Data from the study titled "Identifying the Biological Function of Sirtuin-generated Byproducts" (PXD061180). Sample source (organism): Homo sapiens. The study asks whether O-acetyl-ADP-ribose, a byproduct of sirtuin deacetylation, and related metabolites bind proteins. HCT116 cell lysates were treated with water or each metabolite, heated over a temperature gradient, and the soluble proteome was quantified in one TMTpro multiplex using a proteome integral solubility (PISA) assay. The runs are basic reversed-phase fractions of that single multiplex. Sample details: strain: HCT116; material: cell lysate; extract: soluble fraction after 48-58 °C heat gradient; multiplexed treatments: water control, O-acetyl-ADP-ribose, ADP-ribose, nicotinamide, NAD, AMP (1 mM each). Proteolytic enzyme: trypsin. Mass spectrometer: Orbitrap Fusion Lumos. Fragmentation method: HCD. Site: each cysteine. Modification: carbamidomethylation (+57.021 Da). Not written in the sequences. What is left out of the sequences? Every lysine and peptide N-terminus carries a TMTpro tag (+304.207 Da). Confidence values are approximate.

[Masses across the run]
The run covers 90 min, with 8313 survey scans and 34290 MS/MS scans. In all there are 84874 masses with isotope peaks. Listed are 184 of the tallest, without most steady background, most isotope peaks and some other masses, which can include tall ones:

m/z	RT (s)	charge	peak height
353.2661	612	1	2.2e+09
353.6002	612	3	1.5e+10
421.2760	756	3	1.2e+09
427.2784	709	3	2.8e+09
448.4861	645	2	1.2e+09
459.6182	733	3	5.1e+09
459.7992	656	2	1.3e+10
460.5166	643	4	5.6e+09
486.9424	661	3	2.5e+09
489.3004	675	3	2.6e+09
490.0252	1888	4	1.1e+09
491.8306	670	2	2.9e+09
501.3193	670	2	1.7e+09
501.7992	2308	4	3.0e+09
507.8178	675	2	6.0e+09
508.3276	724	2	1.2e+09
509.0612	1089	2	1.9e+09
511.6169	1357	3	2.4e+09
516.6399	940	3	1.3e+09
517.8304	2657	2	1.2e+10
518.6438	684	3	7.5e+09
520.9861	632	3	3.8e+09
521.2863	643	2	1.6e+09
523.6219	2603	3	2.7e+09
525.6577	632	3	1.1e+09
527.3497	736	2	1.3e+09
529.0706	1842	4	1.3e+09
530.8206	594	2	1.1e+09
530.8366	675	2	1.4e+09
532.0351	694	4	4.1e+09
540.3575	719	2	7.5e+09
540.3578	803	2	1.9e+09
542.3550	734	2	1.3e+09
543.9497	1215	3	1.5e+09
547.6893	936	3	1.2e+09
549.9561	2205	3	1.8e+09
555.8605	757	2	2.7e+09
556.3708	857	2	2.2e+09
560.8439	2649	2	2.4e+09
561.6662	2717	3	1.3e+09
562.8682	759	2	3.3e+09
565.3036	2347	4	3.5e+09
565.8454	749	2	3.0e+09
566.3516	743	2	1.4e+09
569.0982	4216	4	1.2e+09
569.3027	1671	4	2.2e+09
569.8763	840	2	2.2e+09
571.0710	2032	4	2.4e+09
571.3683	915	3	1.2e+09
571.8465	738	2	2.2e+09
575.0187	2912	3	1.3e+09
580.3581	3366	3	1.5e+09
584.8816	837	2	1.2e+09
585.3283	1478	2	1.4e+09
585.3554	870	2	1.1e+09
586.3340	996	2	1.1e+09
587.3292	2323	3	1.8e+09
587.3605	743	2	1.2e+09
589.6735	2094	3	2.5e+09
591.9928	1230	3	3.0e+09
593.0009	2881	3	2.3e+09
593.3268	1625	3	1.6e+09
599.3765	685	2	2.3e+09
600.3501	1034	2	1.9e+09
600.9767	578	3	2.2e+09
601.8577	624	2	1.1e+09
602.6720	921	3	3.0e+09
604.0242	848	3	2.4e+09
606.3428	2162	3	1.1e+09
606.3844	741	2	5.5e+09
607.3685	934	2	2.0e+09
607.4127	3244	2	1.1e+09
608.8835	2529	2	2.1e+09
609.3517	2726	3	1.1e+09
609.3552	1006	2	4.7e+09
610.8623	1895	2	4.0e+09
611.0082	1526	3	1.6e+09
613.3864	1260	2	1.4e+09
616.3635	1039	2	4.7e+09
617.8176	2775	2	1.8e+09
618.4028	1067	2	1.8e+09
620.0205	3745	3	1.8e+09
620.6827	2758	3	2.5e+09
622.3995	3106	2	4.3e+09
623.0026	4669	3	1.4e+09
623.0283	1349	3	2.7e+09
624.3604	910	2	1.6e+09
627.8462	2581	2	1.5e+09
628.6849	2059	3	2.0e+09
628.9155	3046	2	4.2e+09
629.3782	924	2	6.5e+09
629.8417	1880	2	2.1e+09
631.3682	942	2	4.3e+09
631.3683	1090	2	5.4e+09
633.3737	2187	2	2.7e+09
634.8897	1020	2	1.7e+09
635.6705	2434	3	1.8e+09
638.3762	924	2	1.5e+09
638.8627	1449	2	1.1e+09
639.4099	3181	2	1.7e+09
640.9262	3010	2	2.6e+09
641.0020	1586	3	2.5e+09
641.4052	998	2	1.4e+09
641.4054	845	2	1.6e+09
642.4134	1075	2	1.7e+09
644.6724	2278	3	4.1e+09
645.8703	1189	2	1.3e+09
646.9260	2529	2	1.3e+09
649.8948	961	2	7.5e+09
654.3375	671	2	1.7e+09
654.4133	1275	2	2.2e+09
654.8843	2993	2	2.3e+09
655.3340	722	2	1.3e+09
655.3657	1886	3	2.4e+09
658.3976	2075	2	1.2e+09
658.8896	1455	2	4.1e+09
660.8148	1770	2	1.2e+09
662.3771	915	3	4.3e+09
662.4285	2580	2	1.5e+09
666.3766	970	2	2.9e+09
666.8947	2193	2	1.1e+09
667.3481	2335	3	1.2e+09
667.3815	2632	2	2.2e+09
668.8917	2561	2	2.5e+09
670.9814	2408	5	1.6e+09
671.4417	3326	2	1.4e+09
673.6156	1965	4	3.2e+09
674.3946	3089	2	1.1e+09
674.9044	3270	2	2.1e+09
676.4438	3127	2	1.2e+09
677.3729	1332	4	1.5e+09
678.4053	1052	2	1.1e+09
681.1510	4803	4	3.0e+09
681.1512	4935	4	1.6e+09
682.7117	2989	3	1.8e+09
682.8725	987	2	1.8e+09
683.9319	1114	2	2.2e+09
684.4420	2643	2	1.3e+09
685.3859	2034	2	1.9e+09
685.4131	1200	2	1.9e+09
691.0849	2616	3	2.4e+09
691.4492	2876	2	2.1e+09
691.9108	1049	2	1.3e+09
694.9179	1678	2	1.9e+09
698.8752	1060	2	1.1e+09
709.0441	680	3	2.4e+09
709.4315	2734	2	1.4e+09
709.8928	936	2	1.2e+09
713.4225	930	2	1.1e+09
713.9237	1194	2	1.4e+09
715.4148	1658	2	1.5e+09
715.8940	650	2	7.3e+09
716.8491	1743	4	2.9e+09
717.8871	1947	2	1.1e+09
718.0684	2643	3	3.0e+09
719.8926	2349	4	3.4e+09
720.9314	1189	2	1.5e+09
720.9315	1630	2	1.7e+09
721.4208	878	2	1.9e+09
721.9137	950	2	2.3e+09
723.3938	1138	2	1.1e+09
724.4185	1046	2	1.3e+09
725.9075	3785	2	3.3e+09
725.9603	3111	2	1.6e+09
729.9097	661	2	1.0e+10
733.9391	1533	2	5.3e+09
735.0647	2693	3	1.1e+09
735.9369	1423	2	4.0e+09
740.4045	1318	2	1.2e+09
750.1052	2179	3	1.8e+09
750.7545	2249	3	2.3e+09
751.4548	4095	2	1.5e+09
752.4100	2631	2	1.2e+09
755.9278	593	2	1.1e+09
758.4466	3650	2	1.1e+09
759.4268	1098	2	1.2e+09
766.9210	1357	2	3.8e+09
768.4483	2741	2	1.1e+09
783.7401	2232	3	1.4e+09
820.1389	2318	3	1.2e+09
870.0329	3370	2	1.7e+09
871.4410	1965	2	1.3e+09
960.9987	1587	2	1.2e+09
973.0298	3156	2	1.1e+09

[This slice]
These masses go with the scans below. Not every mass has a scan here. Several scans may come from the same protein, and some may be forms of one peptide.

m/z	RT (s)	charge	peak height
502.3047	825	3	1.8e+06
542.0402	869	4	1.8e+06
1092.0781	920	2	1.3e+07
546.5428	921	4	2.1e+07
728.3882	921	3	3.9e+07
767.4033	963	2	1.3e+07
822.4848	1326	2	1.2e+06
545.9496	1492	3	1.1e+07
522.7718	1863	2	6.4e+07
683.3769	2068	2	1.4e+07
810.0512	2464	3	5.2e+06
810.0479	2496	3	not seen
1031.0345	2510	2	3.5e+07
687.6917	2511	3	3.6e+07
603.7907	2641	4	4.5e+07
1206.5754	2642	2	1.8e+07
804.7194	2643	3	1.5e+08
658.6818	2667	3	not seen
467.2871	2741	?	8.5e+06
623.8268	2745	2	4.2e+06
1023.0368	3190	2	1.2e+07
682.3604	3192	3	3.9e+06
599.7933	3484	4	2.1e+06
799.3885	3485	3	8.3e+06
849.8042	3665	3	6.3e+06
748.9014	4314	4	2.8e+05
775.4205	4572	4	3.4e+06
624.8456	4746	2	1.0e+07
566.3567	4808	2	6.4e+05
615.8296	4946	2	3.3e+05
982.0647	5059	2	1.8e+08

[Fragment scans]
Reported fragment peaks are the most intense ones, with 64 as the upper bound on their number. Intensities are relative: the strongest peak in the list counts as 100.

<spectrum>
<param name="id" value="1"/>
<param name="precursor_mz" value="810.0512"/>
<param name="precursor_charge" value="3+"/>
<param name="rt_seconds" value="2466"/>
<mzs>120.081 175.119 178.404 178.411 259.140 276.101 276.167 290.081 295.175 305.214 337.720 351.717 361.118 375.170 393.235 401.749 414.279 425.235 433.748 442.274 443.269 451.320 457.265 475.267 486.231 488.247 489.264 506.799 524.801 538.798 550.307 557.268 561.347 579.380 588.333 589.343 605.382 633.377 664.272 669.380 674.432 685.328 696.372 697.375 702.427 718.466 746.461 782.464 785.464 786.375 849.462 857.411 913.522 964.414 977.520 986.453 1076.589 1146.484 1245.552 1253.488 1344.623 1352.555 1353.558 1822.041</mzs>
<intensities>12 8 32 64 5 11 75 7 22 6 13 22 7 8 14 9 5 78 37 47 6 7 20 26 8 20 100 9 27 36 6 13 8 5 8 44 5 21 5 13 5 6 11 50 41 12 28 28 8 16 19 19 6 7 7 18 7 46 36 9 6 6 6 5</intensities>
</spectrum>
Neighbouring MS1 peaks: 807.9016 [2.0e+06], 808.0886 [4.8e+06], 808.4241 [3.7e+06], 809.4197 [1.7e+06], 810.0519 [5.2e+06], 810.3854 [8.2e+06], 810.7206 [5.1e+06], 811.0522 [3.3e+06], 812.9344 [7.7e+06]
Proposed sequence: HFIM[Oxidation]QVVCEATQCP[Oxidation]DTR (favoured, 70%)
Labelled peaks: {"y(1)": 175.12, "y(2)": 276.17, "y(5)": 664.27, "y(8)": 964.41, "y(10)": 1253.49, "y(11)": 1352.56, "b(1)": 442.27, "b(2)": 589.34, "b(2)²⁺": 295.18, "b(3)": 702.43, "b(3)²⁺": 351.72, "b(4)": 849.46, "b(4)²⁺": 425.24, "b(5)": 977.52, "b(5)²⁺": 489.26, "b(6)": 1076.59, "b(6)²⁺": 538.80, "b(7)²⁺": 588.33, "y(2)-NH3": 259.14, "y(4)-H2O": 486.23, "b(4)-CH4SO": 785.46, "b(5)-CH4SO": 913.52, "a(1)": 414.28, "a(2)": 561.35, "a(3)": 674.43, "int. M[Oxidation]Q": 276.10, "int. CE": 290.08, "int. CEA": 361.12, "int. M[Oxidation]QV": 375.17, "immonium F": 120.08, "whole tag": 305.21, "y(11) M+1": 1353.56}

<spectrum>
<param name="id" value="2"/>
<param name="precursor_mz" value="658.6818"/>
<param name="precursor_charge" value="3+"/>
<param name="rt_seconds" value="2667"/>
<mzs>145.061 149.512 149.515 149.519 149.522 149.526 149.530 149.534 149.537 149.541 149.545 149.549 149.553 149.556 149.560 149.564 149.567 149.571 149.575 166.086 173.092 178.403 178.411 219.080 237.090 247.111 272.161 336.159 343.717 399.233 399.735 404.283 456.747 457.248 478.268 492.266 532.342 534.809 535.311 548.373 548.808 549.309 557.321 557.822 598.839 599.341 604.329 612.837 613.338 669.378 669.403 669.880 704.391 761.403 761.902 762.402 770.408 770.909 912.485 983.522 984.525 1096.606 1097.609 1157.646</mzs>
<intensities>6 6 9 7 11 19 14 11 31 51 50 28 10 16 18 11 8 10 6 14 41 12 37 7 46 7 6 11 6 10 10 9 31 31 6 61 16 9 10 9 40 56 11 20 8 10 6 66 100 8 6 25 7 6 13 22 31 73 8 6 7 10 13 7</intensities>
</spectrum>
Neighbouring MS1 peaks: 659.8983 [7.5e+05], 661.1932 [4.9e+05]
Proposed sequence: VQHQDALQISDVVM[Oxidation]A (secure, 99%)
Labelled peaks: {"y(2)": 237.09, "y(3)": 336.16, "b(1)": 404.28, "b(2)": 532.34, "b(3)": 669.40, "b(4)²⁺": 399.23, "b(5)": 912.49, "b(5)²⁺": 456.75, "b(6)": 983.52, "b(6)²⁺": 492.27, "b(7)": 1096.61, "b(7)²⁺": 548.81, "b(8)²⁺": 612.84, "b(9)²⁺": 669.38, "b(11)²⁺": 770.41, "y(2)-CH4SO": 173.09, "y(2)-H2O": 219.08, "y(3)-CH4SO": 272.16, "b(8)-NH3²⁺": 604.33, "b(11)-H2O²⁺": 761.40, "b(11)-NH3²⁺": 761.90, "b(5)²⁺ M+1": 457.25, "b(11)-NH3²⁺ M+1": 762.40, "b(6) M+1": 984.53}

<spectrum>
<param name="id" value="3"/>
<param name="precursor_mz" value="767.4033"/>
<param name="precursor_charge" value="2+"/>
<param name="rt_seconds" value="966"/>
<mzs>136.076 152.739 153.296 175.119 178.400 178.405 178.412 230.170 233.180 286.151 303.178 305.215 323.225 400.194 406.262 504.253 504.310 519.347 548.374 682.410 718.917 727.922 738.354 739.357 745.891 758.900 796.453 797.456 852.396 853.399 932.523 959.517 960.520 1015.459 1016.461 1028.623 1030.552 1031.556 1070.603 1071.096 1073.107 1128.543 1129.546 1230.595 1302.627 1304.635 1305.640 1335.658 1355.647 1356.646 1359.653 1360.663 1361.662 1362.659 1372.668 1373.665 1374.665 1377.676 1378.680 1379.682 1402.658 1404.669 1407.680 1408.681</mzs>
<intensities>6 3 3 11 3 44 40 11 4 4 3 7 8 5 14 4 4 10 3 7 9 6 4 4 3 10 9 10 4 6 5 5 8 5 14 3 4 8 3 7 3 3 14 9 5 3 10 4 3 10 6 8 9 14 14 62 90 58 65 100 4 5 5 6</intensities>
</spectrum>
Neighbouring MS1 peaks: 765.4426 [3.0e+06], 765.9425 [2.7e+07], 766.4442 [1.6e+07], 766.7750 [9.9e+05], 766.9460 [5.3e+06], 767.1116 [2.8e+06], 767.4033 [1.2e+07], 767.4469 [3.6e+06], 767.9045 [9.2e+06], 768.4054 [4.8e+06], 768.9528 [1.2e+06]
Proposed sequence: TLYNYASNQR (probable, 90%)
Labelled peaks: {"y(1)": 175.12, "y(2)": 303.18, "y(4)": 504.25, "y(6)": 738.35, "y(7)": 852.40, "y(8)": 1015.46, "y(9)": 1128.54, "b(1)": 406.26, "b(2)": 519.35, "b(3)": 682.41, "b(4)": 796.45, "b(5)": 959.52, "b(6)": 1030.55, "y(2)-NH3": 286.15, "y(3)-NH3": 400.19, "immonium Y": 136.08, "whole tag": 305.22}

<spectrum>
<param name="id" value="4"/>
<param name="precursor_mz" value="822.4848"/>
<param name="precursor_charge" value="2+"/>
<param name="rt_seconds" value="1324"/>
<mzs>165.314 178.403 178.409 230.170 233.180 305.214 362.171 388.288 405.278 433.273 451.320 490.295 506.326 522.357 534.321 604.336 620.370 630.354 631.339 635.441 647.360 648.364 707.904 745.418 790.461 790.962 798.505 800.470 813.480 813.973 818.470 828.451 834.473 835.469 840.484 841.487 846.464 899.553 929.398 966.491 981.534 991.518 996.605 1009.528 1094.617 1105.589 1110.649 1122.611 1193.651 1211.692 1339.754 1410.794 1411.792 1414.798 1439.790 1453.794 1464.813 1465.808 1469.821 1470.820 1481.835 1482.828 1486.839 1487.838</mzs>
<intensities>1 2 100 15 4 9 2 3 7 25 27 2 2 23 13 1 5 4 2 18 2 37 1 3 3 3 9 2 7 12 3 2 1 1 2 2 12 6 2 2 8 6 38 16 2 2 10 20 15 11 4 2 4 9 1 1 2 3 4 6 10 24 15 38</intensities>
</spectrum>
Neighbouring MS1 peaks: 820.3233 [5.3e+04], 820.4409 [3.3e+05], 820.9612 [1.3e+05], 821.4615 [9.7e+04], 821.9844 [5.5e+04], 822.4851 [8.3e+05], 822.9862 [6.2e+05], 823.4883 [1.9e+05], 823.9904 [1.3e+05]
Proposed sequence: QTNPTYLAK (secure, 99%)
Labelled peaks: {"y(1)": 451.32, "y(2)": 522.36, "y(3)": 635.44, "y(4)": 798.51, "y(5)": 899.55, "y(6)": 996.61, "y(7)": 1110.65, "y(8)": 1211.69, "b(1)": 433.27, "b(2)": 534.32, "b(3)": 648.36, "b(4)": 745.42, "b(5)": 846.46, "b(6)": 1009.53, "b(7)": 1122.61, "b(8)": 1193.65, "y(6)-NH3²⁺": 490.30, "b(3)-H2O": 630.35, "b(3)-NH3": 631.34, "b(5)-H2O": 828.45, "b(6)-H2O": 991.52, "b(7)-NH3": 1105.59, "a(1)": 405.28, "a(2)": 506.33, "a(3)": 620.37, "a(5)": 818.47, "a(6)": 981.53, "a(7)": 1094.62, "precursor-H2O²⁺": 813.48, "precursor-NH3²⁺": 813.97, "int. PTY": 362.17, "whole tag": 305.21}

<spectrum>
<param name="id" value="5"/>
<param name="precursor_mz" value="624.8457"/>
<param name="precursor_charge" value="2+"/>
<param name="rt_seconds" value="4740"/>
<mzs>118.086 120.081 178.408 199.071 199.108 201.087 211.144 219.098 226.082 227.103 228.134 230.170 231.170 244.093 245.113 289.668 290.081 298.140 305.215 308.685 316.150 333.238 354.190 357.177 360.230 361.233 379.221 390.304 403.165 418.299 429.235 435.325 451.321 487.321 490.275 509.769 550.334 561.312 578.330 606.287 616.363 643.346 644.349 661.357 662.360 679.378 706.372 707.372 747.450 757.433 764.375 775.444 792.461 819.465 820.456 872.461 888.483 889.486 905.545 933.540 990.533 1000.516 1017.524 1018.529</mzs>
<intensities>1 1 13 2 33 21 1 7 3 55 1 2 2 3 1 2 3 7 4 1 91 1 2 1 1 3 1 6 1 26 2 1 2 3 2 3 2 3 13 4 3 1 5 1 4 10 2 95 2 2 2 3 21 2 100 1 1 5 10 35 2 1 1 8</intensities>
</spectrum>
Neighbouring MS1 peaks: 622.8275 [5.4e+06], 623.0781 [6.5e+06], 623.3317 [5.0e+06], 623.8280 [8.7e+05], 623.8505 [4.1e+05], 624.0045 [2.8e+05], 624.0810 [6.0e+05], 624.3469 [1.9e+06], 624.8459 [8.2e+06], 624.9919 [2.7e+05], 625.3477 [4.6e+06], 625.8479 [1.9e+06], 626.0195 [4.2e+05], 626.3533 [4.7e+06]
Proposed sequence: ICELLPEA (secure, 99%)
Labelled peaks: {"y(2)": 219.10, "y(3)": 316.15, "y(4)": 429.24, "b(1)": 418.30, "b(2)": 578.33, "b(3)": 707.37, "b(4)": 820.46, "b(5)": 933.54, "y(2)-H2O": 201.09, "y(3)-H2O": 298.14, "a(1)": 390.30, "a(2)": 550.33, "a(3)": 679.38, "a(4)": 792.46, "a(5)": 905.55, "int. PE-CO": 199.11, "int. LP": 211.14, "int. PE": 227.10, "int. CE": 290.08, "int. CEL": 403.17, "whole tag": 305.22}

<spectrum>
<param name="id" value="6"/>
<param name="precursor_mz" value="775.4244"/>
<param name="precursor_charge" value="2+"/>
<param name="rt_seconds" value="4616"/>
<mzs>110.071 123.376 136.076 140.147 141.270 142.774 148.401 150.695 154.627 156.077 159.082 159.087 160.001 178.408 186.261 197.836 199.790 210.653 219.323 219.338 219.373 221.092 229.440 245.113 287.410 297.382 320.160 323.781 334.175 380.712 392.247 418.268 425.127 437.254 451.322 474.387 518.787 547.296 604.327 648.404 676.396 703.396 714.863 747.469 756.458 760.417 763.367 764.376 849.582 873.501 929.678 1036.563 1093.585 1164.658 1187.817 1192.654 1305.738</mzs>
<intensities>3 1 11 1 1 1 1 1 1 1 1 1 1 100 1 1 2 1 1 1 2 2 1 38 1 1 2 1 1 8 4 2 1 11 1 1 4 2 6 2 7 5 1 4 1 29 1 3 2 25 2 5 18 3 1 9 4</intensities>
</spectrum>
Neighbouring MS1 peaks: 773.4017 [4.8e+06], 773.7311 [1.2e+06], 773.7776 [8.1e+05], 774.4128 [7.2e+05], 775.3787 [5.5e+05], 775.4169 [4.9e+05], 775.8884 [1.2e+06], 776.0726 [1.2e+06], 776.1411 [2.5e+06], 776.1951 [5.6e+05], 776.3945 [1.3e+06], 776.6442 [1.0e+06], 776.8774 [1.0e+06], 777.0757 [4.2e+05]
Proposed sequence: SPDVGLYGVIPE (secure, 99%)
Labelled peaks: {"y(2)": 245.11, "b(1)": 392.25, "b(3)": 604.33, "b(4)": 703.40, "b(5)": 760.42, "b(6)": 873.50, "b(7)": 1036.56, "b(8)": 1093.59, "b(9)": 1192.65, "b(10)": 1305.74, "a(9)": 1164.66, "int. YG": 221.09, "int. YGV": 320.16, "int. GLY": 334.18, "immonium Y": 136.08}

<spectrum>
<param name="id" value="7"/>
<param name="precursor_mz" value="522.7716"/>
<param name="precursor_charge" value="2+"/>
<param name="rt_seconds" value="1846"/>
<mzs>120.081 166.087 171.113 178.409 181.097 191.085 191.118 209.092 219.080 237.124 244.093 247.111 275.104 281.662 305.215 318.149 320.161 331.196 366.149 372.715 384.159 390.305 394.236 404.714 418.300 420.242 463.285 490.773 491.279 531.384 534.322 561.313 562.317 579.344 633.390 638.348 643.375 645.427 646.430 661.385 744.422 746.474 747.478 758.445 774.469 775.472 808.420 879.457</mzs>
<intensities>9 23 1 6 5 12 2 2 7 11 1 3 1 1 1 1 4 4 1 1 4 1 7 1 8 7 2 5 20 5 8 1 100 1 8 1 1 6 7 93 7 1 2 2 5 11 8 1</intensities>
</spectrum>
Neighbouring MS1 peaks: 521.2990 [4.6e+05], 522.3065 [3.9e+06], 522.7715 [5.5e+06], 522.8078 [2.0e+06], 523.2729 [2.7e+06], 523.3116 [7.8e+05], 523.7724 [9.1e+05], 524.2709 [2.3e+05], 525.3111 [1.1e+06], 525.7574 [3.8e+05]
Proposed sequence: DAAVM[Oxidation]AF (secure, 99%)
Labelled peaks: {"y(1)": 166.09, "y(2)": 237.12, "y(3)": 384.16, "b(1)": 420.24, "b(2)": 491.28, "b(3)": 562.32, "b(4)": 661.39, "b(5)": 808.42, "b(6)": 879.46, "y(3)-CH4SO": 320.16, "y(3)-H2O": 366.15, "b(4)-H2O": 643.38, "b(5)-CH4SO": 744.42, "a(2)": 463.29, "a(3)": 534.32, "a(4)": 633.39, "precursor-CH4SO²⁺": 490.77, "int. AV": 171.11, "int. M[Oxidation]A-CO": 191.09, "int. M[Oxidation]A": 219.08, "int. VM[Oxidation]": 247.11, "int. AVM[Oxidation]": 318.15, "immonium F": 120.08, "whole tag": 305.22}

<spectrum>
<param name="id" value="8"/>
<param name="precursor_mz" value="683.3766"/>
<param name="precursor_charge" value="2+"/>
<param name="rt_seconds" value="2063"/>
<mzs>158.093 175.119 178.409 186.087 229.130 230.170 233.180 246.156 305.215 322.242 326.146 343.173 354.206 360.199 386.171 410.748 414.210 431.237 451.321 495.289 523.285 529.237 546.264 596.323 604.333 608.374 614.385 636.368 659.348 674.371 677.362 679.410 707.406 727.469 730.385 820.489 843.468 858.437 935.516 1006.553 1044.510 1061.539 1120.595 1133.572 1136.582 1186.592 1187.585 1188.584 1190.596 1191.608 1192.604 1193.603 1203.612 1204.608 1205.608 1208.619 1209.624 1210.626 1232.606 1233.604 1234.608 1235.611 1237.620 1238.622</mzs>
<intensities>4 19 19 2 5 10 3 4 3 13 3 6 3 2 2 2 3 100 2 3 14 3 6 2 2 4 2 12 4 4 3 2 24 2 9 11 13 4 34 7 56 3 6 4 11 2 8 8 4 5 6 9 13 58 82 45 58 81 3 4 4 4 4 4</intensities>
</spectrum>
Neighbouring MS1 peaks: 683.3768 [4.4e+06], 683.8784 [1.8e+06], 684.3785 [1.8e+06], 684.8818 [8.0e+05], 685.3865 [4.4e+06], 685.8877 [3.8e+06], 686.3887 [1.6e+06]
Proposed sequence: W[Dioxidation]LAIDANAR (probable, 90%)
Labelled peaks: {"y(1)": 175.12, "y(2)": 246.16, "y(3)": 360.20, "y(4)": 431.24, "y(5)": 546.26, "y(6)": 659.35, "y(7)": 730.39, "y(8)": 843.47, "b(1)": 523.29, "b(2)": 636.37, "b(3)": 707.41, "b(4)": 820.49, "b(5)": 935.52, "b(6)": 1006.55, "b(7)": 1120.60, "y(1)-NH3": 158.09, "y(2)-NH3": 229.13, "y(3)-NH3": 343.17, "y(4)-NH3": 414.21, "y(5)-NH3": 529.24, "a(1)": 495.29, "a(2)": 608.37, "a(3)": 679.41, "precursor-H2O²⁺": 674.37, "whole tag": 305.22}

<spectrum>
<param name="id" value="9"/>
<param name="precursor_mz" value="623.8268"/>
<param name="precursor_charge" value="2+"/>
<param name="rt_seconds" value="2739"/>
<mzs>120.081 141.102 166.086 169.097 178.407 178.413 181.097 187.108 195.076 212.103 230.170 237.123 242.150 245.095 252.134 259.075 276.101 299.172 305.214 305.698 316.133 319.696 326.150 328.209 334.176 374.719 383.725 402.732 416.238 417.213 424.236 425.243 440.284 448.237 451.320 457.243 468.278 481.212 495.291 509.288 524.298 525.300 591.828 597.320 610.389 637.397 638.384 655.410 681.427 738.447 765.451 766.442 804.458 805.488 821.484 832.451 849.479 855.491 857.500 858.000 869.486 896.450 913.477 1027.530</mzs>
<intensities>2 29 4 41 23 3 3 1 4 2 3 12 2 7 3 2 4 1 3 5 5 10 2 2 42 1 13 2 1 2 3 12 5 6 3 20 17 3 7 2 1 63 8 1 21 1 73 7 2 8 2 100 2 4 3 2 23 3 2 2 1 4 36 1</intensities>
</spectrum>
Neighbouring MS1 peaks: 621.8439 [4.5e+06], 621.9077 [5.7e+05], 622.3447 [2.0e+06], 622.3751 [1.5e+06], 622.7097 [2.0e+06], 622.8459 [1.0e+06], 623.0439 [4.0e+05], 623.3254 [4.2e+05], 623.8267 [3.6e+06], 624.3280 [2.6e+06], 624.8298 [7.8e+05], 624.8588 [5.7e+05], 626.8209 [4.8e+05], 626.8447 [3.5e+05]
Proposed sequence: YGIQM[Oxidation]PAF (secure, 99%)
Labelled peaks: {"y(1)": 166.09, "y(2)": 237.12, "y(3)": 334.18, "y(4)": 481.21, "b(1)": 468.28, "b(2)": 525.30, "b(3)": 638.38, "b(4)": 766.44, "b(5)": 913.48, "y(4)-CH4SO": 417.21, "b(5)-CH4SO": 849.48, "b(5)-NH3": 896.45, "a(1)": 440.28, "a(3)": 610.39, "a(4)": 738.45, "precursor-CH4SO²⁺": 591.83, "int. PA-CO": 141.10, "int. PA": 169.10, "int. IQ": 242.15, "int. M[Oxidation]P": 245.10, "int. QM[Oxidation]": 276.10, "int. GIQ": 299.17, "int. M[Oxidation]PA": 316.13, "immonium F": 120.08, "whole tag": 305.21}

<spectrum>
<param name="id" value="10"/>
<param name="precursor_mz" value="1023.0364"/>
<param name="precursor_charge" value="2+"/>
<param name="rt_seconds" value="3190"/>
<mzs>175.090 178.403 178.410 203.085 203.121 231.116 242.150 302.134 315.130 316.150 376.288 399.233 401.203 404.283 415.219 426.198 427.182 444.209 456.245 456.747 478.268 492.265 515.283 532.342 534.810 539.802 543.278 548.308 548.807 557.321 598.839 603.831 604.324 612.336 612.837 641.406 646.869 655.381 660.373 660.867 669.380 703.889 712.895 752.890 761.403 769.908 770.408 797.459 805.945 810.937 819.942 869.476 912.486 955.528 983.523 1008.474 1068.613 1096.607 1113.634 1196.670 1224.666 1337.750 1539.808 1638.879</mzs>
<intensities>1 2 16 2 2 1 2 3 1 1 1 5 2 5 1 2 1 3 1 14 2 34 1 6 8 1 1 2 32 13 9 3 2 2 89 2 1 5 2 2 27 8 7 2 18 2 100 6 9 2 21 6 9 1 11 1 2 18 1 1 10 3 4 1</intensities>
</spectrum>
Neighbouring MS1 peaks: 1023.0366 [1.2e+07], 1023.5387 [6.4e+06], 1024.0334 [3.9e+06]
Compared with scan 2, the neutral mass is about 71.03 Da heavier. Recurring here: scan 2's b(1), b(2), b(5), b(6), b(7), b(8)²⁺, b(9)²⁺ and b(11)²⁺.
Proposed sequence: VQHQDALQISDVVMAS (secure, 99%)
Labelled peaks: {"b(1)": 404.28, "b(2)": 532.34, "b(4)": 797.46, "b(5)": 912.49, "b(6)": 983.52, "b(7)": 1096.61, "b(8)": 1224.67, "b(8)²⁺": 612.84, "b(9)": 1337.75, "b(9)²⁺": 669.38, "b(10)²⁺": 712.90, "b(11)": 1539.81, "b(11)²⁺": 770.41, "b(12)": 1638.88, "b(12)²⁺": 819.94, "b(13)²⁺": 869.48, "b(8)-H2O²⁺": 603.83, "b(8)-NH3²⁺": 604.32, "b(9)-H2O²⁺": 660.37, "b(9)-NH3²⁺": 660.87, "b(10)-H2O²⁺": 703.89, "b(11)-H2O²⁺": 761.40, "b(12)-H2O²⁺": 810.94, "a(1)": 376.29, "a(3)": 641.41, "a(6)": 955.53, "a(7)": 1068.61, "a(8)": 1196.67, "int. MA-CO": 175.09, "int. MA": 203.09, "int. VM-CO": 203.12, "int. VM": 231.12, "int. LQ": 242.15, "int. SDV": 302.13, "int. QDA": 315.13, "int. ISD": 316.15, "int. SDVV": 401.20, "int. ISDV": 415.22, "int. QISD": 444.21}

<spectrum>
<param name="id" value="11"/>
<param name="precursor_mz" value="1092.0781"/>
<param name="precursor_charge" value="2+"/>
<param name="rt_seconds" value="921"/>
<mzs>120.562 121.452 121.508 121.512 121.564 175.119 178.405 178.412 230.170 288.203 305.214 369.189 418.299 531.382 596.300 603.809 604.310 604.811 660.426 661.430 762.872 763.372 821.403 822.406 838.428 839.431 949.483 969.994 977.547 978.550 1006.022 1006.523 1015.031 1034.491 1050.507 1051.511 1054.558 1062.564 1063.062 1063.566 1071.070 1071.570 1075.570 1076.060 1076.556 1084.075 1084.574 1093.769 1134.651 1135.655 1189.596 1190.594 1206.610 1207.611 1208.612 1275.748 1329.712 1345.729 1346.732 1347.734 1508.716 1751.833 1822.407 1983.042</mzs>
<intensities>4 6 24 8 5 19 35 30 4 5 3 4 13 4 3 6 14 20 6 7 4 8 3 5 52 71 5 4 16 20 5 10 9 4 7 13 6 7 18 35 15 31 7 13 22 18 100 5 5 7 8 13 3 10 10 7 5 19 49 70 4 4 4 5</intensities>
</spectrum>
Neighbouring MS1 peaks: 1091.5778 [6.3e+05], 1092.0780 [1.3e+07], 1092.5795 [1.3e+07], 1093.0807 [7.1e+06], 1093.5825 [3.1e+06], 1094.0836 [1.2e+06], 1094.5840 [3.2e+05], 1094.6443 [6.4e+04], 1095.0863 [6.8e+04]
Proposed sequence: LLETTDRPDGHQNNLR (secure, 99%)
Labelled peaks: {"y(1)": 175.12, "y(2)": 288.20, "y(7)": 838.43, "y(9)": 1050.51, "y(10)": 1206.61, "y(10)²⁺": 603.81, "b(1)": 418.30, "b(2)": 531.38, "b(3)": 660.43, "b(6)": 977.55, "b(9)": 1345.73, "y(7)-NH3": 821.40, "whole tag": 305.21}

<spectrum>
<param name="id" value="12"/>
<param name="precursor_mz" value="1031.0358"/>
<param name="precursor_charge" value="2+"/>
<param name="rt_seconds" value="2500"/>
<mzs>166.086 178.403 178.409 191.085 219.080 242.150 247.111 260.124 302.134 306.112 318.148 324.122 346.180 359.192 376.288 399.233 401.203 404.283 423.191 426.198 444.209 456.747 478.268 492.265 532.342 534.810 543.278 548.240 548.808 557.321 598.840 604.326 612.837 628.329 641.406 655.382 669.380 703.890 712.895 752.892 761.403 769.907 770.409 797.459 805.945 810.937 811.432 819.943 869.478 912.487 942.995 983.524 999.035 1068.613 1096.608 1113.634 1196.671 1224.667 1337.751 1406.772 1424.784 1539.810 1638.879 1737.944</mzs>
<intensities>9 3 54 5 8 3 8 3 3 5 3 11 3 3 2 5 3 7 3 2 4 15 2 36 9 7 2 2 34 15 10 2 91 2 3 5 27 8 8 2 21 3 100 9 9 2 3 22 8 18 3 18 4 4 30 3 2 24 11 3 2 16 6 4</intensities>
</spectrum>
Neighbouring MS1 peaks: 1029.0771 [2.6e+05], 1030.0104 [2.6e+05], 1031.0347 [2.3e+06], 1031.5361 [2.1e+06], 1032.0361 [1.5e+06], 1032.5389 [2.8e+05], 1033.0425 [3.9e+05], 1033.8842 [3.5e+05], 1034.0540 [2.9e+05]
Relative to scan 10, this peptide measures about 16.00 Da heavier. Shared peaks include that scan's b(9), b(9)²⁺, b(10)²⁺, b(11), b(11)²⁺, b(12), b(12)²⁺ and b(13)²⁺.
Proposed sequence: VQHQDALQISDVVM[Oxidation]AS (secure, 99%)
Labelled peaks: {"y(3)": 324.12, "y(4)": 423.19, "b(1)": 404.28, "b(2)": 532.34, "b(4)": 797.46, "b(5)": 912.49, "b(6)": 983.52, "b(7)": 1096.61, "b(8)": 1224.67, "b(8)²⁺": 612.84, "b(9)": 1337.75, "b(9)²⁺": 669.38, "b(10)": 1424.78, "b(10)²⁺": 712.90, "b(11)": 1539.81, "b(11)²⁺": 770.41, "b(12)": 1638.88, "b(12)²⁺": 819.94, "b(13)": 1737.94, "b(13)²⁺": 869.48, "b(14)²⁺": 943.00, "y(3)-CH4SO": 260.12, "y(3)-H2O": 306.11, "y(4)-CH4SO": 359.19, "b(8)-NH3²⁺": 604.33, "b(10)-H2O": 1406.77, "b(10)-H2O²⁺": 703.89, "b(11)-H2O²⁺": 761.40, "b(12)-H2O²⁺": 810.94, "b(12)-NH3²⁺": 811.43, "a(1)": 376.29, "a(3)": 641.41, "a(7)": 1068.61, "a(8)": 1196.67, "precursor-CH4SO²⁺": 999.04, "int. M[Oxidation]A-CO": 191.09, "int. M[Oxidation]A": 219.08, "int. LQ": 242.15, "int. VM[Oxidation]": 247.11, "int. SDV": 302.13, "int. VM[Oxidation]A": 318.15, "int. VVM[Oxidation]": 346.18, "int. SDVV": 401.20, "int. QISD": 444.21}

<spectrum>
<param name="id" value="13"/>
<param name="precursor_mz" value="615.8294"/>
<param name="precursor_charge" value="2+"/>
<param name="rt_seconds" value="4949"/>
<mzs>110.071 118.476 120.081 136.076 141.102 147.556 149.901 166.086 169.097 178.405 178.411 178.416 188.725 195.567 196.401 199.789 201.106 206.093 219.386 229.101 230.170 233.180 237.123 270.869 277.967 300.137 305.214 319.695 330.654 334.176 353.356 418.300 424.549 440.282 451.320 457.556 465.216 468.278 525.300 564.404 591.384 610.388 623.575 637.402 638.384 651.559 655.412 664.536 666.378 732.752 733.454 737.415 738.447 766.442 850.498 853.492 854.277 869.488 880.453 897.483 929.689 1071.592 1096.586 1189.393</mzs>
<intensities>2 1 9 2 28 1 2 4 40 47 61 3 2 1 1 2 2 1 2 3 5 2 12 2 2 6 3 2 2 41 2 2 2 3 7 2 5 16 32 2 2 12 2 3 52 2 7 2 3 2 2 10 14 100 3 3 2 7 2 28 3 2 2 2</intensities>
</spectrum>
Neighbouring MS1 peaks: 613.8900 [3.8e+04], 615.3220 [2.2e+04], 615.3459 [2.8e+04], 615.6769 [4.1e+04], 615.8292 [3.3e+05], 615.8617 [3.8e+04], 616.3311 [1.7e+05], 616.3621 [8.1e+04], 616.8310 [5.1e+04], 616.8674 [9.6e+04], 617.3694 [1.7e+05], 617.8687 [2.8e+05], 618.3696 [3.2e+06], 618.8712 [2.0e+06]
Compared with scan 9, the neutral mass is about 15.99 Da lighter. The peaks in common include scan 9's b(1), b(2), b(3), b(4), y(1), y(2) and y(3). Moved by the same mass: that scan's b(5) to 897.48, y(4) to 465.22.
Proposed sequence: YGIQMPAF (secure, 99%)
Labelled peaks: {"y(1)": 166.09, "y(2)": 237.12, "y(3)": 334.18, "y(4)": 465.22, "b(1)": 468.28, "b(2)": 525.30, "b(3)": 638.38, "b(4)": 766.44, "b(5)": 897.48, "b(5)-NH3": 880.45, "a(1)": 440.28, "a(3)": 610.39, "a(4)": 738.45, "a(5)": 869.49, "int. PA-CO": 141.10, "int. PA": 169.10, "int. MP-CO": 201.11, "int. MP": 229.10, "int. MPA": 300.14, "immonium F": 120.08, "immonium Y": 136.08, "whole tag": 305.21}

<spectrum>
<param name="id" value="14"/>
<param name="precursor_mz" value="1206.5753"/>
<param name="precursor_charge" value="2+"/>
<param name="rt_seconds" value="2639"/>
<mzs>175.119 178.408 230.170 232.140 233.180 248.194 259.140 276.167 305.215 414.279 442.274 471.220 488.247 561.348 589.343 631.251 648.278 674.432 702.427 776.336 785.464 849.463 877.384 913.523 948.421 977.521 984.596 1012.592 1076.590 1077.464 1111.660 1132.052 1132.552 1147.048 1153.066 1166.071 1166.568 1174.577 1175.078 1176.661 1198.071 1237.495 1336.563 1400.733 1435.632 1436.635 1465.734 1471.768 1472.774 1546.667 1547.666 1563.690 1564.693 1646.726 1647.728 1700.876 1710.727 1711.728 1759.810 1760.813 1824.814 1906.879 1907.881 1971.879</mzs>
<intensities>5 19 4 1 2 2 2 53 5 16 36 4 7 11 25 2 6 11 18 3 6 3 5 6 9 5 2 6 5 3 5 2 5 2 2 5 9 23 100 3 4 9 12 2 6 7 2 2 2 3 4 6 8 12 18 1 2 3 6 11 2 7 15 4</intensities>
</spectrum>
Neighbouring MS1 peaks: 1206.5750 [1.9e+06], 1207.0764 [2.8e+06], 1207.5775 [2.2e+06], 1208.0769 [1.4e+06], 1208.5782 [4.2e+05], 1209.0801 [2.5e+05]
Proposed sequence: HFIM[Oxidation]QVVCEATQCPDTR (secure, 99%)
Labelled peaks: {"y(1)": 175.12, "y(2)": 276.17, "y(4)": 488.25, "y(5)": 648.28, "y(6)": 776.34, "y(7)": 877.38, "y(8)": 948.42, "y(9)": 1077.46, "y(10)": 1237.50, "y(11)": 1336.56, "y(12)": 1435.63, "y(13)": 1563.69, "y(14)": 1710.73, "b(1)": 442.27, "b(2)": 589.34, "b(3)": 702.43, "b(4)": 849.46, "b(5)": 977.52, "b(6)": 1076.59, "y(2)-NH3": 259.14, "y(4)-NH3": 471.22, "y(5)-NH3": 631.25, "y(13)-NH3": 1546.67, "y(14)-CH4SO": 1646.73, "y(15)-CH4SO": 1759.81, "y(16)-CH4SO": 1906.88, "b(4)-CH4SO": 785.46, "b(5)-CH4SO": 913.52, "b(6)-CH4SO": 1012.59, "b(7)-CH4SO": 1111.66, "b(9)-CH4SO": 1400.73, "b(10)-CH4SO": 1471.77, "b(12)-CH4SO": 1700.88, "b(13)-NH3": 1907.88, "a(1)": 414.28, "a(2)": 561.35, "a(3)": 674.43, "precursor-CH4SO²⁺": 1174.58, "precursor-NH3²⁺": 1198.07, "whole tag": 305.22, "y(12) M+1": 1436.64, "b(10)-CH4SO M+1": 1472.77, "y(13)-NH3 M+1": 1547.67, "y(13) M+1": 1564.69, "y(14)-CH4SO M+1": 1647.73, "y(14) M+1": 1711.73, "y(15)-CH4SO M+1": 1760.81}

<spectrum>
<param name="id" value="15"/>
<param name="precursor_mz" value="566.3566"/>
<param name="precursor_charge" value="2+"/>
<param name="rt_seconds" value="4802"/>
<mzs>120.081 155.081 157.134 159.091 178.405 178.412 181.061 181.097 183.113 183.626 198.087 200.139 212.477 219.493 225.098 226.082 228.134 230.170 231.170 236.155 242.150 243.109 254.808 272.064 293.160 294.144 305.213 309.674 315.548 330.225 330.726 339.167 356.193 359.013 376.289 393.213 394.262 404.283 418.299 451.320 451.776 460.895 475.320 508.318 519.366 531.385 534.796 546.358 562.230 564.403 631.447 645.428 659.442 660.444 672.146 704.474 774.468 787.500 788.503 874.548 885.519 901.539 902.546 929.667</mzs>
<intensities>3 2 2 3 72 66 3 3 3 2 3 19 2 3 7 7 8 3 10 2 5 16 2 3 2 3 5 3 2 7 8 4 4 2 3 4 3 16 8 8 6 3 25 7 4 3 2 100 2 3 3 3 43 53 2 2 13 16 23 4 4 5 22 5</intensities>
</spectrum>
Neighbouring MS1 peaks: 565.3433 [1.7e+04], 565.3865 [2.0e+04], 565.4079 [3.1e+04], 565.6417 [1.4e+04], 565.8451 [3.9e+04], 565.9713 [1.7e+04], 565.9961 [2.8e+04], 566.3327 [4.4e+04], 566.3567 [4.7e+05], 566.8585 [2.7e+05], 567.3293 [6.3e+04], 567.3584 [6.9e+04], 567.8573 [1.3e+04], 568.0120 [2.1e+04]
Proposed sequence: VAALQNLV (secure, 98%)
Labelled peaks: {"y(2)": 231.17, "b(1)": 404.28, "b(2)": 475.32, "b(3)": 546.36, "b(4)": 659.44, "b(5)": 787.50, "b(6)": 901.54, "a(1)": 376.29, "a(4)": 631.45, "int. LQN": 356.19, "whole tag": 305.21}

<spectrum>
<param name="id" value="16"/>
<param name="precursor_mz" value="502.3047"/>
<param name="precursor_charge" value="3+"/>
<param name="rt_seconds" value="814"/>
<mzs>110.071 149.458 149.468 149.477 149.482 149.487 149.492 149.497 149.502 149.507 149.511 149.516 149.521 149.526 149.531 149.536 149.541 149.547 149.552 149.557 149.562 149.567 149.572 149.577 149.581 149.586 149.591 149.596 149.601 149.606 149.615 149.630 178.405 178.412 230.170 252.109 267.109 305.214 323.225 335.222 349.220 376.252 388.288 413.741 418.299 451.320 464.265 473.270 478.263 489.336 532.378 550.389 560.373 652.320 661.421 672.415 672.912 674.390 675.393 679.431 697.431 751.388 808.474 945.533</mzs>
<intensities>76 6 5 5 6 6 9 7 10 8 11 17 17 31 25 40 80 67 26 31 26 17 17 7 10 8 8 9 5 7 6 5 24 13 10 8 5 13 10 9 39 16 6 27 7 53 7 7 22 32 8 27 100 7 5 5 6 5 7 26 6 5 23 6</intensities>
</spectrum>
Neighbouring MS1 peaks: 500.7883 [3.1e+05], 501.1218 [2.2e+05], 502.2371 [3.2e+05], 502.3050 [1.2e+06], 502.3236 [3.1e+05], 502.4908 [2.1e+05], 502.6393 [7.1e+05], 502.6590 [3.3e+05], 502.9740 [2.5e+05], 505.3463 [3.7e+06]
Proposed sequence: ALAHEEVK (secure, 99%)
Labelled peaks: {"y(1)": 451.32, "y(2)": 550.39, "y(3)": 679.43, "y(4)": 808.47, "y(5)": 945.53, "y(5)²⁺": 473.27, "b(1)": 376.25, "b(2)": 489.34, "b(3)": 560.37, "b(4)": 697.43, "b(4)²⁺": 349.22, "b(5)²⁺": 413.74, "b(6)²⁺": 478.26, "y(3)-H2O": 661.42, "y(5)-H2O²⁺": 464.27, "a(3)": 532.38, "int. HE": 267.11, "immonium H": 110.07, "whole tag": 305.21}

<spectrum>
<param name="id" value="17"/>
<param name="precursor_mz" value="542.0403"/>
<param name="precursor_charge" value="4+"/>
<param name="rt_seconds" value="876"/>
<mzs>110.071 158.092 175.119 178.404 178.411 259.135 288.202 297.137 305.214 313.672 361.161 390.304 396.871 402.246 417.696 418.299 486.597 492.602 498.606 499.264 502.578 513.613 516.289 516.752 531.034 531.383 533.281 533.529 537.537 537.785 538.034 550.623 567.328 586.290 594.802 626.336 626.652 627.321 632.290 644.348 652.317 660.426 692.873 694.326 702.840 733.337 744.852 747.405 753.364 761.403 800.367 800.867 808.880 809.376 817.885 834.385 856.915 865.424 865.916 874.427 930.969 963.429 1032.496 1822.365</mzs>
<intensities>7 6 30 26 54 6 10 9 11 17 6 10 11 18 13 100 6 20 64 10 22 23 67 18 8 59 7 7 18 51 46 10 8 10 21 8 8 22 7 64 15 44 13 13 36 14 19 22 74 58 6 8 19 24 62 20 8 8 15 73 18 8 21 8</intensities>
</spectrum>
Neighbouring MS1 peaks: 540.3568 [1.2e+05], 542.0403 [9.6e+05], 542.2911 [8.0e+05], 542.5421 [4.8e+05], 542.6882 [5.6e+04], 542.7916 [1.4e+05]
Relative to scan 11, the neutral mass is about 18.01 Da lighter. Recurring here: scan 11's b(1), b(2), b(3), y(1) and y(2). Shifted by that mass, divided by the ion's charge: scan 11's y(9) to 1032.50, y(10)²⁺ to 594.80.
Proposed sequence: LLETTDRPD[Dehydrated]GHQNNLR (probable, 85%)
Labelled peaks: {"y(1)": 175.12, "y(2)": 288.20, "y(3)": 402.25, "y(4)": 516.29, "y(5)": 644.35, "y(9)": 1032.50, "y(9)²⁺": 516.75, "y(10)²⁺": 594.80, "y(10)³⁺": 396.87, "y(11)²⁺": 652.32, "y(12)²⁺": 702.84, "y(13)²⁺": 753.36, "y(13)³⁺": 502.58, "y(14)²⁺": 817.89, "y(15)²⁺": 874.43, "b(1)": 418.30, "b(2)": 531.38, "b(3)": 660.43, "b(7)²⁺": 567.33, "b(10)²⁺": 692.87, "b(11)²⁺": 761.40, "b(12)³⁺": 550.62, "b(14)³⁺": 626.65, "y(1)-NH3": 158.09, "y(4)-NH3": 499.26, "y(5)-NH3": 627.32, "y(10)-NH3²⁺": 586.29, "y(12)-NH3²⁺": 694.33, "y(13)-NH3²⁺": 744.85, "y(14)-H2O²⁺": 808.88, "y(14)-NH3²⁺": 809.38, "y(15)-H2O²⁺": 865.42, "y(15)-NH3²⁺": 865.92, "b(14)-NH3²⁺": 930.97, "a(1)": 390.30, "precursor-H2O⁴⁺": 537.54, "precursor-NH3⁴⁺": 537.79, "immonium H": 110.07, "whole tag": 305.21, "precursor-NH3⁴⁺ M+1": 538.03}

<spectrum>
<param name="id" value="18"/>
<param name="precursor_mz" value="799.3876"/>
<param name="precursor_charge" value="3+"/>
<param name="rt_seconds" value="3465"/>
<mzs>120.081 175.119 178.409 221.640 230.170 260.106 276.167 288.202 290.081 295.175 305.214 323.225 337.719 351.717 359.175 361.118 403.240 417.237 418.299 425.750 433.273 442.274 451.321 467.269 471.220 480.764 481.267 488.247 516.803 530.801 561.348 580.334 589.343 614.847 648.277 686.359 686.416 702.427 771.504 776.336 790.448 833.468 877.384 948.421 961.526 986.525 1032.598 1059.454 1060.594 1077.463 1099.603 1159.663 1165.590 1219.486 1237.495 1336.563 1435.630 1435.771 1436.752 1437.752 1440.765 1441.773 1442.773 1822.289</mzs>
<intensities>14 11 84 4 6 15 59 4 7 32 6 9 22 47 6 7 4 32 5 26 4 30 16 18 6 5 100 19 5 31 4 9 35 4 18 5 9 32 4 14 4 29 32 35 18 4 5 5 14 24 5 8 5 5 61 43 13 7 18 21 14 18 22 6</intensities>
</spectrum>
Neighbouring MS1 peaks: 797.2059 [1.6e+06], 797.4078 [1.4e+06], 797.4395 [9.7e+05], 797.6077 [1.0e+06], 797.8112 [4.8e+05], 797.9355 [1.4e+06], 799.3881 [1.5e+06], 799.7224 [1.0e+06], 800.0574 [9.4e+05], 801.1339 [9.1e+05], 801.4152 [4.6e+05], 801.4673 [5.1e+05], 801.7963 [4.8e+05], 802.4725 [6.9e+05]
Relative to scan 14, the neutral mass is about 16.00 Da lighter. Recurring here: scan 14's y(5), y(6), y(7), y(8), y(9), y(10), y(11) and y(12). Moved by the same mass: that scan's b(4) to 833.47, b(5) to 961.53, b(6) to 1060.59.
Proposed sequence: HFIMQVVCEATQCPDTR (secure, 99%)
Labelled peaks: {"y(1)": 175.12, "y(2)": 276.17, "y(4)": 488.25, "y(5)": 648.28, "y(6)": 776.34, "y(7)": 877.38, "y(8)": 948.42, "y(9)": 1077.46, "y(10)": 1237.50, "y(11)": 1336.56, "y(12)": 1435.63, "b(1)": 442.27, "b(1)²⁺": 221.64, "b(2)": 589.34, "b(2)²⁺": 295.18, "b(3)": 702.43, "b(3)²⁺": 351.72, "b(4)": 833.47, "b(4)²⁺": 417.24, "b(5)": 961.53, "b(5)²⁺": 481.27, "b(6)": 1060.59, "b(6)²⁺": 530.80, "b(7)": 1159.66, "b(7)²⁺": 580.33, "y(4)-NH3": 471.22, "y(9)-H2O": 1059.45, "y(10)-H2O": 1219.49, "a(2)": 561.35, "a(6)": 1032.60, "int. MQ": 260.11, "int. CE": 290.08, "int. MQV": 359.18, "int. CEA": 361.12, "immonium F": 120.08, "whole tag": 305.21}

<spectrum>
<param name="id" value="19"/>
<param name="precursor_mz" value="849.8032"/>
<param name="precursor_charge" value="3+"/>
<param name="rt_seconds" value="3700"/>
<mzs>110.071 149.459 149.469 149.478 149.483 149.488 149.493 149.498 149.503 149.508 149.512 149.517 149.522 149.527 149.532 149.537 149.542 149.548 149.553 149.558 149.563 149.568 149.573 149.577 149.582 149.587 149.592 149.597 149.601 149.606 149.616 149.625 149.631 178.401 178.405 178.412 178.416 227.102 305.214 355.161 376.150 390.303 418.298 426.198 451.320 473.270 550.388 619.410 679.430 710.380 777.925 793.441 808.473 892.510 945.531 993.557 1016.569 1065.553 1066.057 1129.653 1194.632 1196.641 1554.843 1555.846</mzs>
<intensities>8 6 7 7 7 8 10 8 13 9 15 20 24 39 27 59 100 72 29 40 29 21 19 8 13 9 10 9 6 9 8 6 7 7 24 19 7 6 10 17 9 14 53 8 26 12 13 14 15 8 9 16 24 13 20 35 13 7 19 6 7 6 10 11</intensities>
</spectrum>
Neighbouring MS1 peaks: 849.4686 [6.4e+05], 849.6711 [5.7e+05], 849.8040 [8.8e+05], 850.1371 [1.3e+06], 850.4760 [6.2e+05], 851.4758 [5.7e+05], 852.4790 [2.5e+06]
Against scan 16, this peptide measures about 1042.50 Da heavier. The peaks in common include scan 16's y(1), y(2), y(3), y(4), y(5) and y(5)²⁺.
Proposed sequence: LPYDVTPEQALAHEEVK (secure, 99%)
Labelled peaks: {"y(1)": 451.32, "y(2)": 550.39, "y(3)": 679.43, "y(4)": 808.47, "y(5)": 945.53, "y(5)²⁺": 473.27, "y(6)": 1016.57, "y(7)": 1129.65, "y(11)": 1554.84, "y(11)²⁺": 777.93, "y(16)²⁺": 1065.55, "b(1)": 418.30, "b(4)": 793.44, "b(5)": 892.51, "b(6)": 993.56, "a(1)": 390.30, "int. PEQ": 355.16, "int. PYD": 376.15, "int. PEQA": 426.20, "immonium H": 110.07, "whole tag": 305.21, "y(11) M+1": 1555.85}

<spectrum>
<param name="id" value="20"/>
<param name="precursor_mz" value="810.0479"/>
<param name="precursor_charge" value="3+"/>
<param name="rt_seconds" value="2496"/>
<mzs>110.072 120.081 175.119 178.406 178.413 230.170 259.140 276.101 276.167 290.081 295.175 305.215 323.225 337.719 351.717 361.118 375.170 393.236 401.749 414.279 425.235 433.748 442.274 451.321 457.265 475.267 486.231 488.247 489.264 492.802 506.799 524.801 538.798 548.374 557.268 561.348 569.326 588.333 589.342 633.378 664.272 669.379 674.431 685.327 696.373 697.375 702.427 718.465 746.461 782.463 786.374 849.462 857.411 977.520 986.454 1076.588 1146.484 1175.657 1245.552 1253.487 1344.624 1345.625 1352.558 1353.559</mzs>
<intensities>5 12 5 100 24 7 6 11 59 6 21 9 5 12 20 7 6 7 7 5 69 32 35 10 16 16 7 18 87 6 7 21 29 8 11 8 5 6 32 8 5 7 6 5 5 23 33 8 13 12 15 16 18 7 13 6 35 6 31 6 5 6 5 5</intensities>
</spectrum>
Relative to scan 14, the neutral mass is about 15.99 Da heavier. Recurring here: that scan's b(1), b(2), b(3), b(4), b(5), b(6), y(1) and y(2). Moved by the same mass: scan 14's y(5) to 664.27, y(10) to 1253.49, y(11) to 1352.56.
Proposed sequence: HFIM[Oxidation]QVVCEATQCP[Oxidation]DTR (favoured, 70%)
Labelled peaks: {"y(1)": 175.12, "y(2)": 276.17, "y(5)": 664.27, "y(10)": 1253.49, "y(11)": 1352.56, "b(1)": 442.27, "b(2)": 589.34, "b(2)²⁺": 295.18, "b(3)": 702.43, "b(3)²⁺": 351.72, "b(4)": 849.46, "b(4)²⁺": 425.24, "b(5)": 977.52, "b(5)²⁺": 489.26, "b(6)": 1076.59, "b(6)²⁺": 538.80, "b(7)": 1175.66, "b(7)²⁺": 588.33, "y(2)-NH3": 259.14, "y(4)-H2O": 486.23, "a(1)": 414.28, "a(2)": 561.35, "a(3)": 674.43, "int. M[Oxidation]Q": 276.10, "int. CE": 290.08, "int. CEA": 361.12, "int. M[Oxidation]QV": 375.17, "immonium H": 110.07, "immonium F": 120.08, "whole tag": 305.22, "y(11) M+1": 1353.56}

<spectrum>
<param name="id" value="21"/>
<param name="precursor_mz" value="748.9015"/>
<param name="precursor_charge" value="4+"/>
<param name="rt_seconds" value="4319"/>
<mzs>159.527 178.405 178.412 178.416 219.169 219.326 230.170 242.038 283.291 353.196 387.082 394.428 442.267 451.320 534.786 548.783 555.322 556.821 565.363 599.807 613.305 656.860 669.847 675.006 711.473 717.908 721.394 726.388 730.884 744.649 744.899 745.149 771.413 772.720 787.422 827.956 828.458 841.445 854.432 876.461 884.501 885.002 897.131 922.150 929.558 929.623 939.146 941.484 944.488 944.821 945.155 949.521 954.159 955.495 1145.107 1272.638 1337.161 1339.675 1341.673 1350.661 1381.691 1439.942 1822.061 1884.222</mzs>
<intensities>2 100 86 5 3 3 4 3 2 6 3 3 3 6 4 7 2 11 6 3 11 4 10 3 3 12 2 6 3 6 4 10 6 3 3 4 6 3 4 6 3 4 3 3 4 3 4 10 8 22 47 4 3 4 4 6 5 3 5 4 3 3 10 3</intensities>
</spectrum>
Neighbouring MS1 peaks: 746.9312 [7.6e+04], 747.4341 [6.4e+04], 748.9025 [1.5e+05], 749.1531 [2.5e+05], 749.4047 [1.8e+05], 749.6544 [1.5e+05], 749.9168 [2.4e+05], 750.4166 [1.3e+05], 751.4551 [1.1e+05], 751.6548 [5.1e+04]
Proposed sequence: ERDVYEELLTQAEIQGNINK + a sodium ion in place of a proton (+21.982 Da) (site open) (uncertain, 40%)
Labelled peaks: {"y(1)": 451.32, "y(2)": 565.36, "y(9)²⁺": 656.86, "y(11)²⁺": 771.41, "y(12)²⁺": 827.96, "y(13)²⁺": 884.50, "b(3)²⁺": 353.20, "b(6)²⁺": 548.78, "b(7)²⁺": 613.31, "b(8)²⁺": 669.85, "b(9)²⁺": 726.39, "b(12)²⁺": 876.46, "b(4)-NH3": 787.42, "precursor-NH3⁴⁺": 744.65, "precursor-NH3⁴⁺ M+1": 744.90, "precursor-NH3⁴⁺ M+2": 745.15, "y(12)²⁺ M+1": 828.46, "y(13)²⁺ M+1": 885.00}

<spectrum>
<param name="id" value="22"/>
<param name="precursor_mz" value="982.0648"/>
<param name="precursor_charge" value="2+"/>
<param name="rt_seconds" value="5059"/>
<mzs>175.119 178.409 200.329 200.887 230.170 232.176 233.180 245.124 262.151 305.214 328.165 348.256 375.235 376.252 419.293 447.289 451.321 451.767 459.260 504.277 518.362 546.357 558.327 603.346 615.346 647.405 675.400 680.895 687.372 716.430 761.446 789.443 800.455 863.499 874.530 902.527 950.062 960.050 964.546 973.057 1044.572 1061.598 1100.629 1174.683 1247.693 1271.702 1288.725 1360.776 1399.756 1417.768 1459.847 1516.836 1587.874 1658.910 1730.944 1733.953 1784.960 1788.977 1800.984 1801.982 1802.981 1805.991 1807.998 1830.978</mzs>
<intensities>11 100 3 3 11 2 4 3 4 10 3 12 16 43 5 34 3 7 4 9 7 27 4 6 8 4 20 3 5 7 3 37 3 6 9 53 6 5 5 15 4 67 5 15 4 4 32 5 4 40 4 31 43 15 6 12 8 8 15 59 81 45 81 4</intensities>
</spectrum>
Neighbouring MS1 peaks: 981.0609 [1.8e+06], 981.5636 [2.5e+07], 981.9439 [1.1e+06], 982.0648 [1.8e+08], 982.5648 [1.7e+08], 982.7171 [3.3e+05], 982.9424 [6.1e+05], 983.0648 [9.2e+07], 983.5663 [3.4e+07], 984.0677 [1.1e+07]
Proposed sequence: AAVENLPTFLVELSR (secure, 99%)
Labelled peaks: {"y(1)": 175.12, "y(2)": 262.15, "y(3)": 375.24, "y(4)": 504.28, "y(5)": 603.35, "y(6)": 716.43, "y(7)": 863.50, "y(8)": 964.55, "y(9)": 1061.60, "y(10)": 1174.68, "y(11)": 1288.73, "y(12)": 1417.77, "y(13)": 1516.84, "y(14)": 1587.87, "b(1)": 376.25, "b(2)": 447.29, "b(3)": 546.36, "b(4)": 675.40, "b(5)": 789.44, "b(6)": 902.53, "b(8)": 1100.63, "b(9)": 1247.69, "b(10)": 1360.78, "b(11)": 1459.85, "y(2)-NH3": 245.12, "y(9)-NH3": 1044.57, "y(11)-NH3": 1271.70, "y(12)-H2O": 1399.76, "a(1)": 348.26, "a(2)": 419.29, "a(3)": 518.36, "a(4)": 647.41, "a(5)": 761.45, "a(6)": 874.53, "precursor-H2O²⁺": 973.06, "int. LPTF": 459.26, "int. PTFLV": 558.33, "int. PTFLVE": 687.37, "whole tag": 305.21}

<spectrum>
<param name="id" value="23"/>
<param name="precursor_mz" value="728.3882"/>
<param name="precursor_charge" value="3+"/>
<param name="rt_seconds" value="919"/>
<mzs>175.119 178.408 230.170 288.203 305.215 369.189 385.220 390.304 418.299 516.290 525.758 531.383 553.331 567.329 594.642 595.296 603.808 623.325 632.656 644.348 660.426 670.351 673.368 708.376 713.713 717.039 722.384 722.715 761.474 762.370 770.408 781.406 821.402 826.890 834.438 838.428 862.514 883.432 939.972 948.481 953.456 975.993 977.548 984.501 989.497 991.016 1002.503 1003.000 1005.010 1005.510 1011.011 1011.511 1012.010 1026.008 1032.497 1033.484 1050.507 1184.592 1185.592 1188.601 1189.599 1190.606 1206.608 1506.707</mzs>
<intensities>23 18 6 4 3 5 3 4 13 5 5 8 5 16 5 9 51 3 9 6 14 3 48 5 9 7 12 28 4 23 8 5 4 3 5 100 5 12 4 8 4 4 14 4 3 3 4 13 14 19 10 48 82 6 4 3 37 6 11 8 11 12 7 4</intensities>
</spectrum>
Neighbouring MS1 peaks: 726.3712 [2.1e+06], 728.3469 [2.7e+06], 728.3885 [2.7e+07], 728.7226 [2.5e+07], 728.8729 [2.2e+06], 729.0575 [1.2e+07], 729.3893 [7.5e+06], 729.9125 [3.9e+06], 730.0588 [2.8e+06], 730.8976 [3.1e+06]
Same neutral mass as scan 11, at another charge and at about the same time. Shared peaks include that scan's b(3), b(6), y(1), y(2), y(7), y(9), y(10) and y(10)²⁺.
Proposed sequence: LLETTDRPDGHQNNLR (secure, 99%)
Labelled peaks: {"y(1)": 175.12, "y(2)": 288.20, "y(4)": 516.29, "y(5)": 644.35, "y(6)": 781.41, "y(7)": 838.43, "y(8)": 953.46, "y(9)": 1050.51, "y(9)²⁺": 525.76, "y(10)": 1206.61, "y(10)²⁺": 603.81, "y(13)²⁺": 762.37, "y(14)²⁺": 826.89, "y(15)²⁺": 883.43, "b(1)": 418.30, "b(2)": 531.38, "b(3)": 660.43, "b(4)": 761.47, "b(5)": 862.51, "b(6)": 977.55, "b(7)²⁺": 567.33, "b(9)²⁺": 673.37, "b(11)²⁺": 770.41, "b(12)²⁺": 834.44, "b(14)²⁺": 948.48, "y(3)-NH3": 385.22, "y(7)-NH3": 821.40, "y(9)-H2O": 1032.50, "y(9)-NH3": 1033.48, "y(10)-H2O": 1188.60, "y(10)-NH3²⁺": 595.30, "y(13)-NH3": 1506.71, "b(14)-NH3²⁺": 939.97, "a(1)": 390.30, "precursor-H2O³⁺": 722.38, "precursor-NH3³⁺": 722.72, "int. DRP": 369.19, "whole tag": 305.22, "y(10)-H2O M+1": 1189.60, "y(10)-H2O M+2": 1190.61}

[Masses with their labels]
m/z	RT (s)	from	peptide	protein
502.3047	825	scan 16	ALAHEEVK	IQGAP1
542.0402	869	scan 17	LLETTDRPD[Dehydrated]GHQNNLR	KPNB1
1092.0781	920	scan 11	LLETTDRPDGHQNNLR	KPNB1
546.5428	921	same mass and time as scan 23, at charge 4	LLETTDRPDGHQNNLR	KPNB1
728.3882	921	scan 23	LLETTDRPDGHQNNLR	KPNB1
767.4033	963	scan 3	TLYNYASNQR	IQGAP1 (or a close relative)
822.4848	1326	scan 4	QTNPTYLAK	IQGAP1
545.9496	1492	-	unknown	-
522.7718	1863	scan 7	DAAVM[Oxidation]AF	KPNB1
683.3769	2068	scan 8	W[Dioxidation]LAIDANAR	KPNB1
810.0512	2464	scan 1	HFIM[Oxidation]QVVCEATQCP[Oxidation]DTR (uncertain)	KPNB1, if the peptide is right
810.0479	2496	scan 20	HFIM[Oxidation]QVVCEATQCP[Oxidation]DTR (uncertain)	KPNB1, if the peptide is right
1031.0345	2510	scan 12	VQHQDALQISDVVM[Oxidation]AS	KPNB1
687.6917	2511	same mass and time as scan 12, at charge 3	VQHQDALQISDVVM[Oxidation]AS	KPNB1
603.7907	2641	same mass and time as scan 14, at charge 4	HFIM[Oxidation]QVVCEATQCPDTR	KPNB1
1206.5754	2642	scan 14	HFIM[Oxidation]QVVCEATQCPDTR	KPNB1
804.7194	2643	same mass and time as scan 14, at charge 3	HFIM[Oxidation]QVVCEATQCPDTR	KPNB1
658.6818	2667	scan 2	VQHQDALQISDVVM[Oxidation]A	KPNB1
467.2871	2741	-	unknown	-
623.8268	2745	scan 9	YGIQM[Oxidation]PAF	IQGAP1
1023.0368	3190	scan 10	VQHQDALQISDVVMAS	KPNB1
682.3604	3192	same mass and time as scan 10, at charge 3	VQHQDALQISDVVMAS	KPNB1
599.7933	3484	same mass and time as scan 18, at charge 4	HFIMQVVCEATQCPDTR	KPNB1
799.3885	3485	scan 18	HFIMQVVCEATQCPDTR	KPNB1
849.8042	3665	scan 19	LPYDVTPEQALAHEEVK	IQGAP1
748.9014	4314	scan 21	ERDVYEELLTQAEIQGNINK + a sodium ion in place of a proton (+21.982 Da) (site open) (only a guess)	IQGAP1, if the peptide is right
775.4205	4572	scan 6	SPDVGLYGVIPE	IQGAP1
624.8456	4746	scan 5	ICELLPEA	KPNB1
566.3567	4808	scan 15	VAALQNLV	KPNB1
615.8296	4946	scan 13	YGIQMPAF	IQGAP1
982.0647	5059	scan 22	AAVENLPTFLVELSR	KPNB1

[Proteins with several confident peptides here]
- Scans 2, 5, 7, 8, 10, 11, 12, 14, 15, 17, 18, 22 and 23: 9 peptides of Importin subunit beta-1 (KPNB1, Q14974). These scans cover residues 28-42, 80-88, 216-232, 235-242, 384-390, 435-442, 510-525 and 595-610 of its 876 residues. Scans 1 and 20 may belong here too.
- Scans 3, 4, 6, 9, 13, 16 and 19: 6 peptides of Ras GTPase-activating-like protein IQGAP1 (IQGAP1, P46940). These scans cover residues 192-199, 648-659, 980-988, 1008-1017 and 1112-1128 of its 1657 residues. 1 of the peptides could also come from a close relative. Scan 21 may belong here too.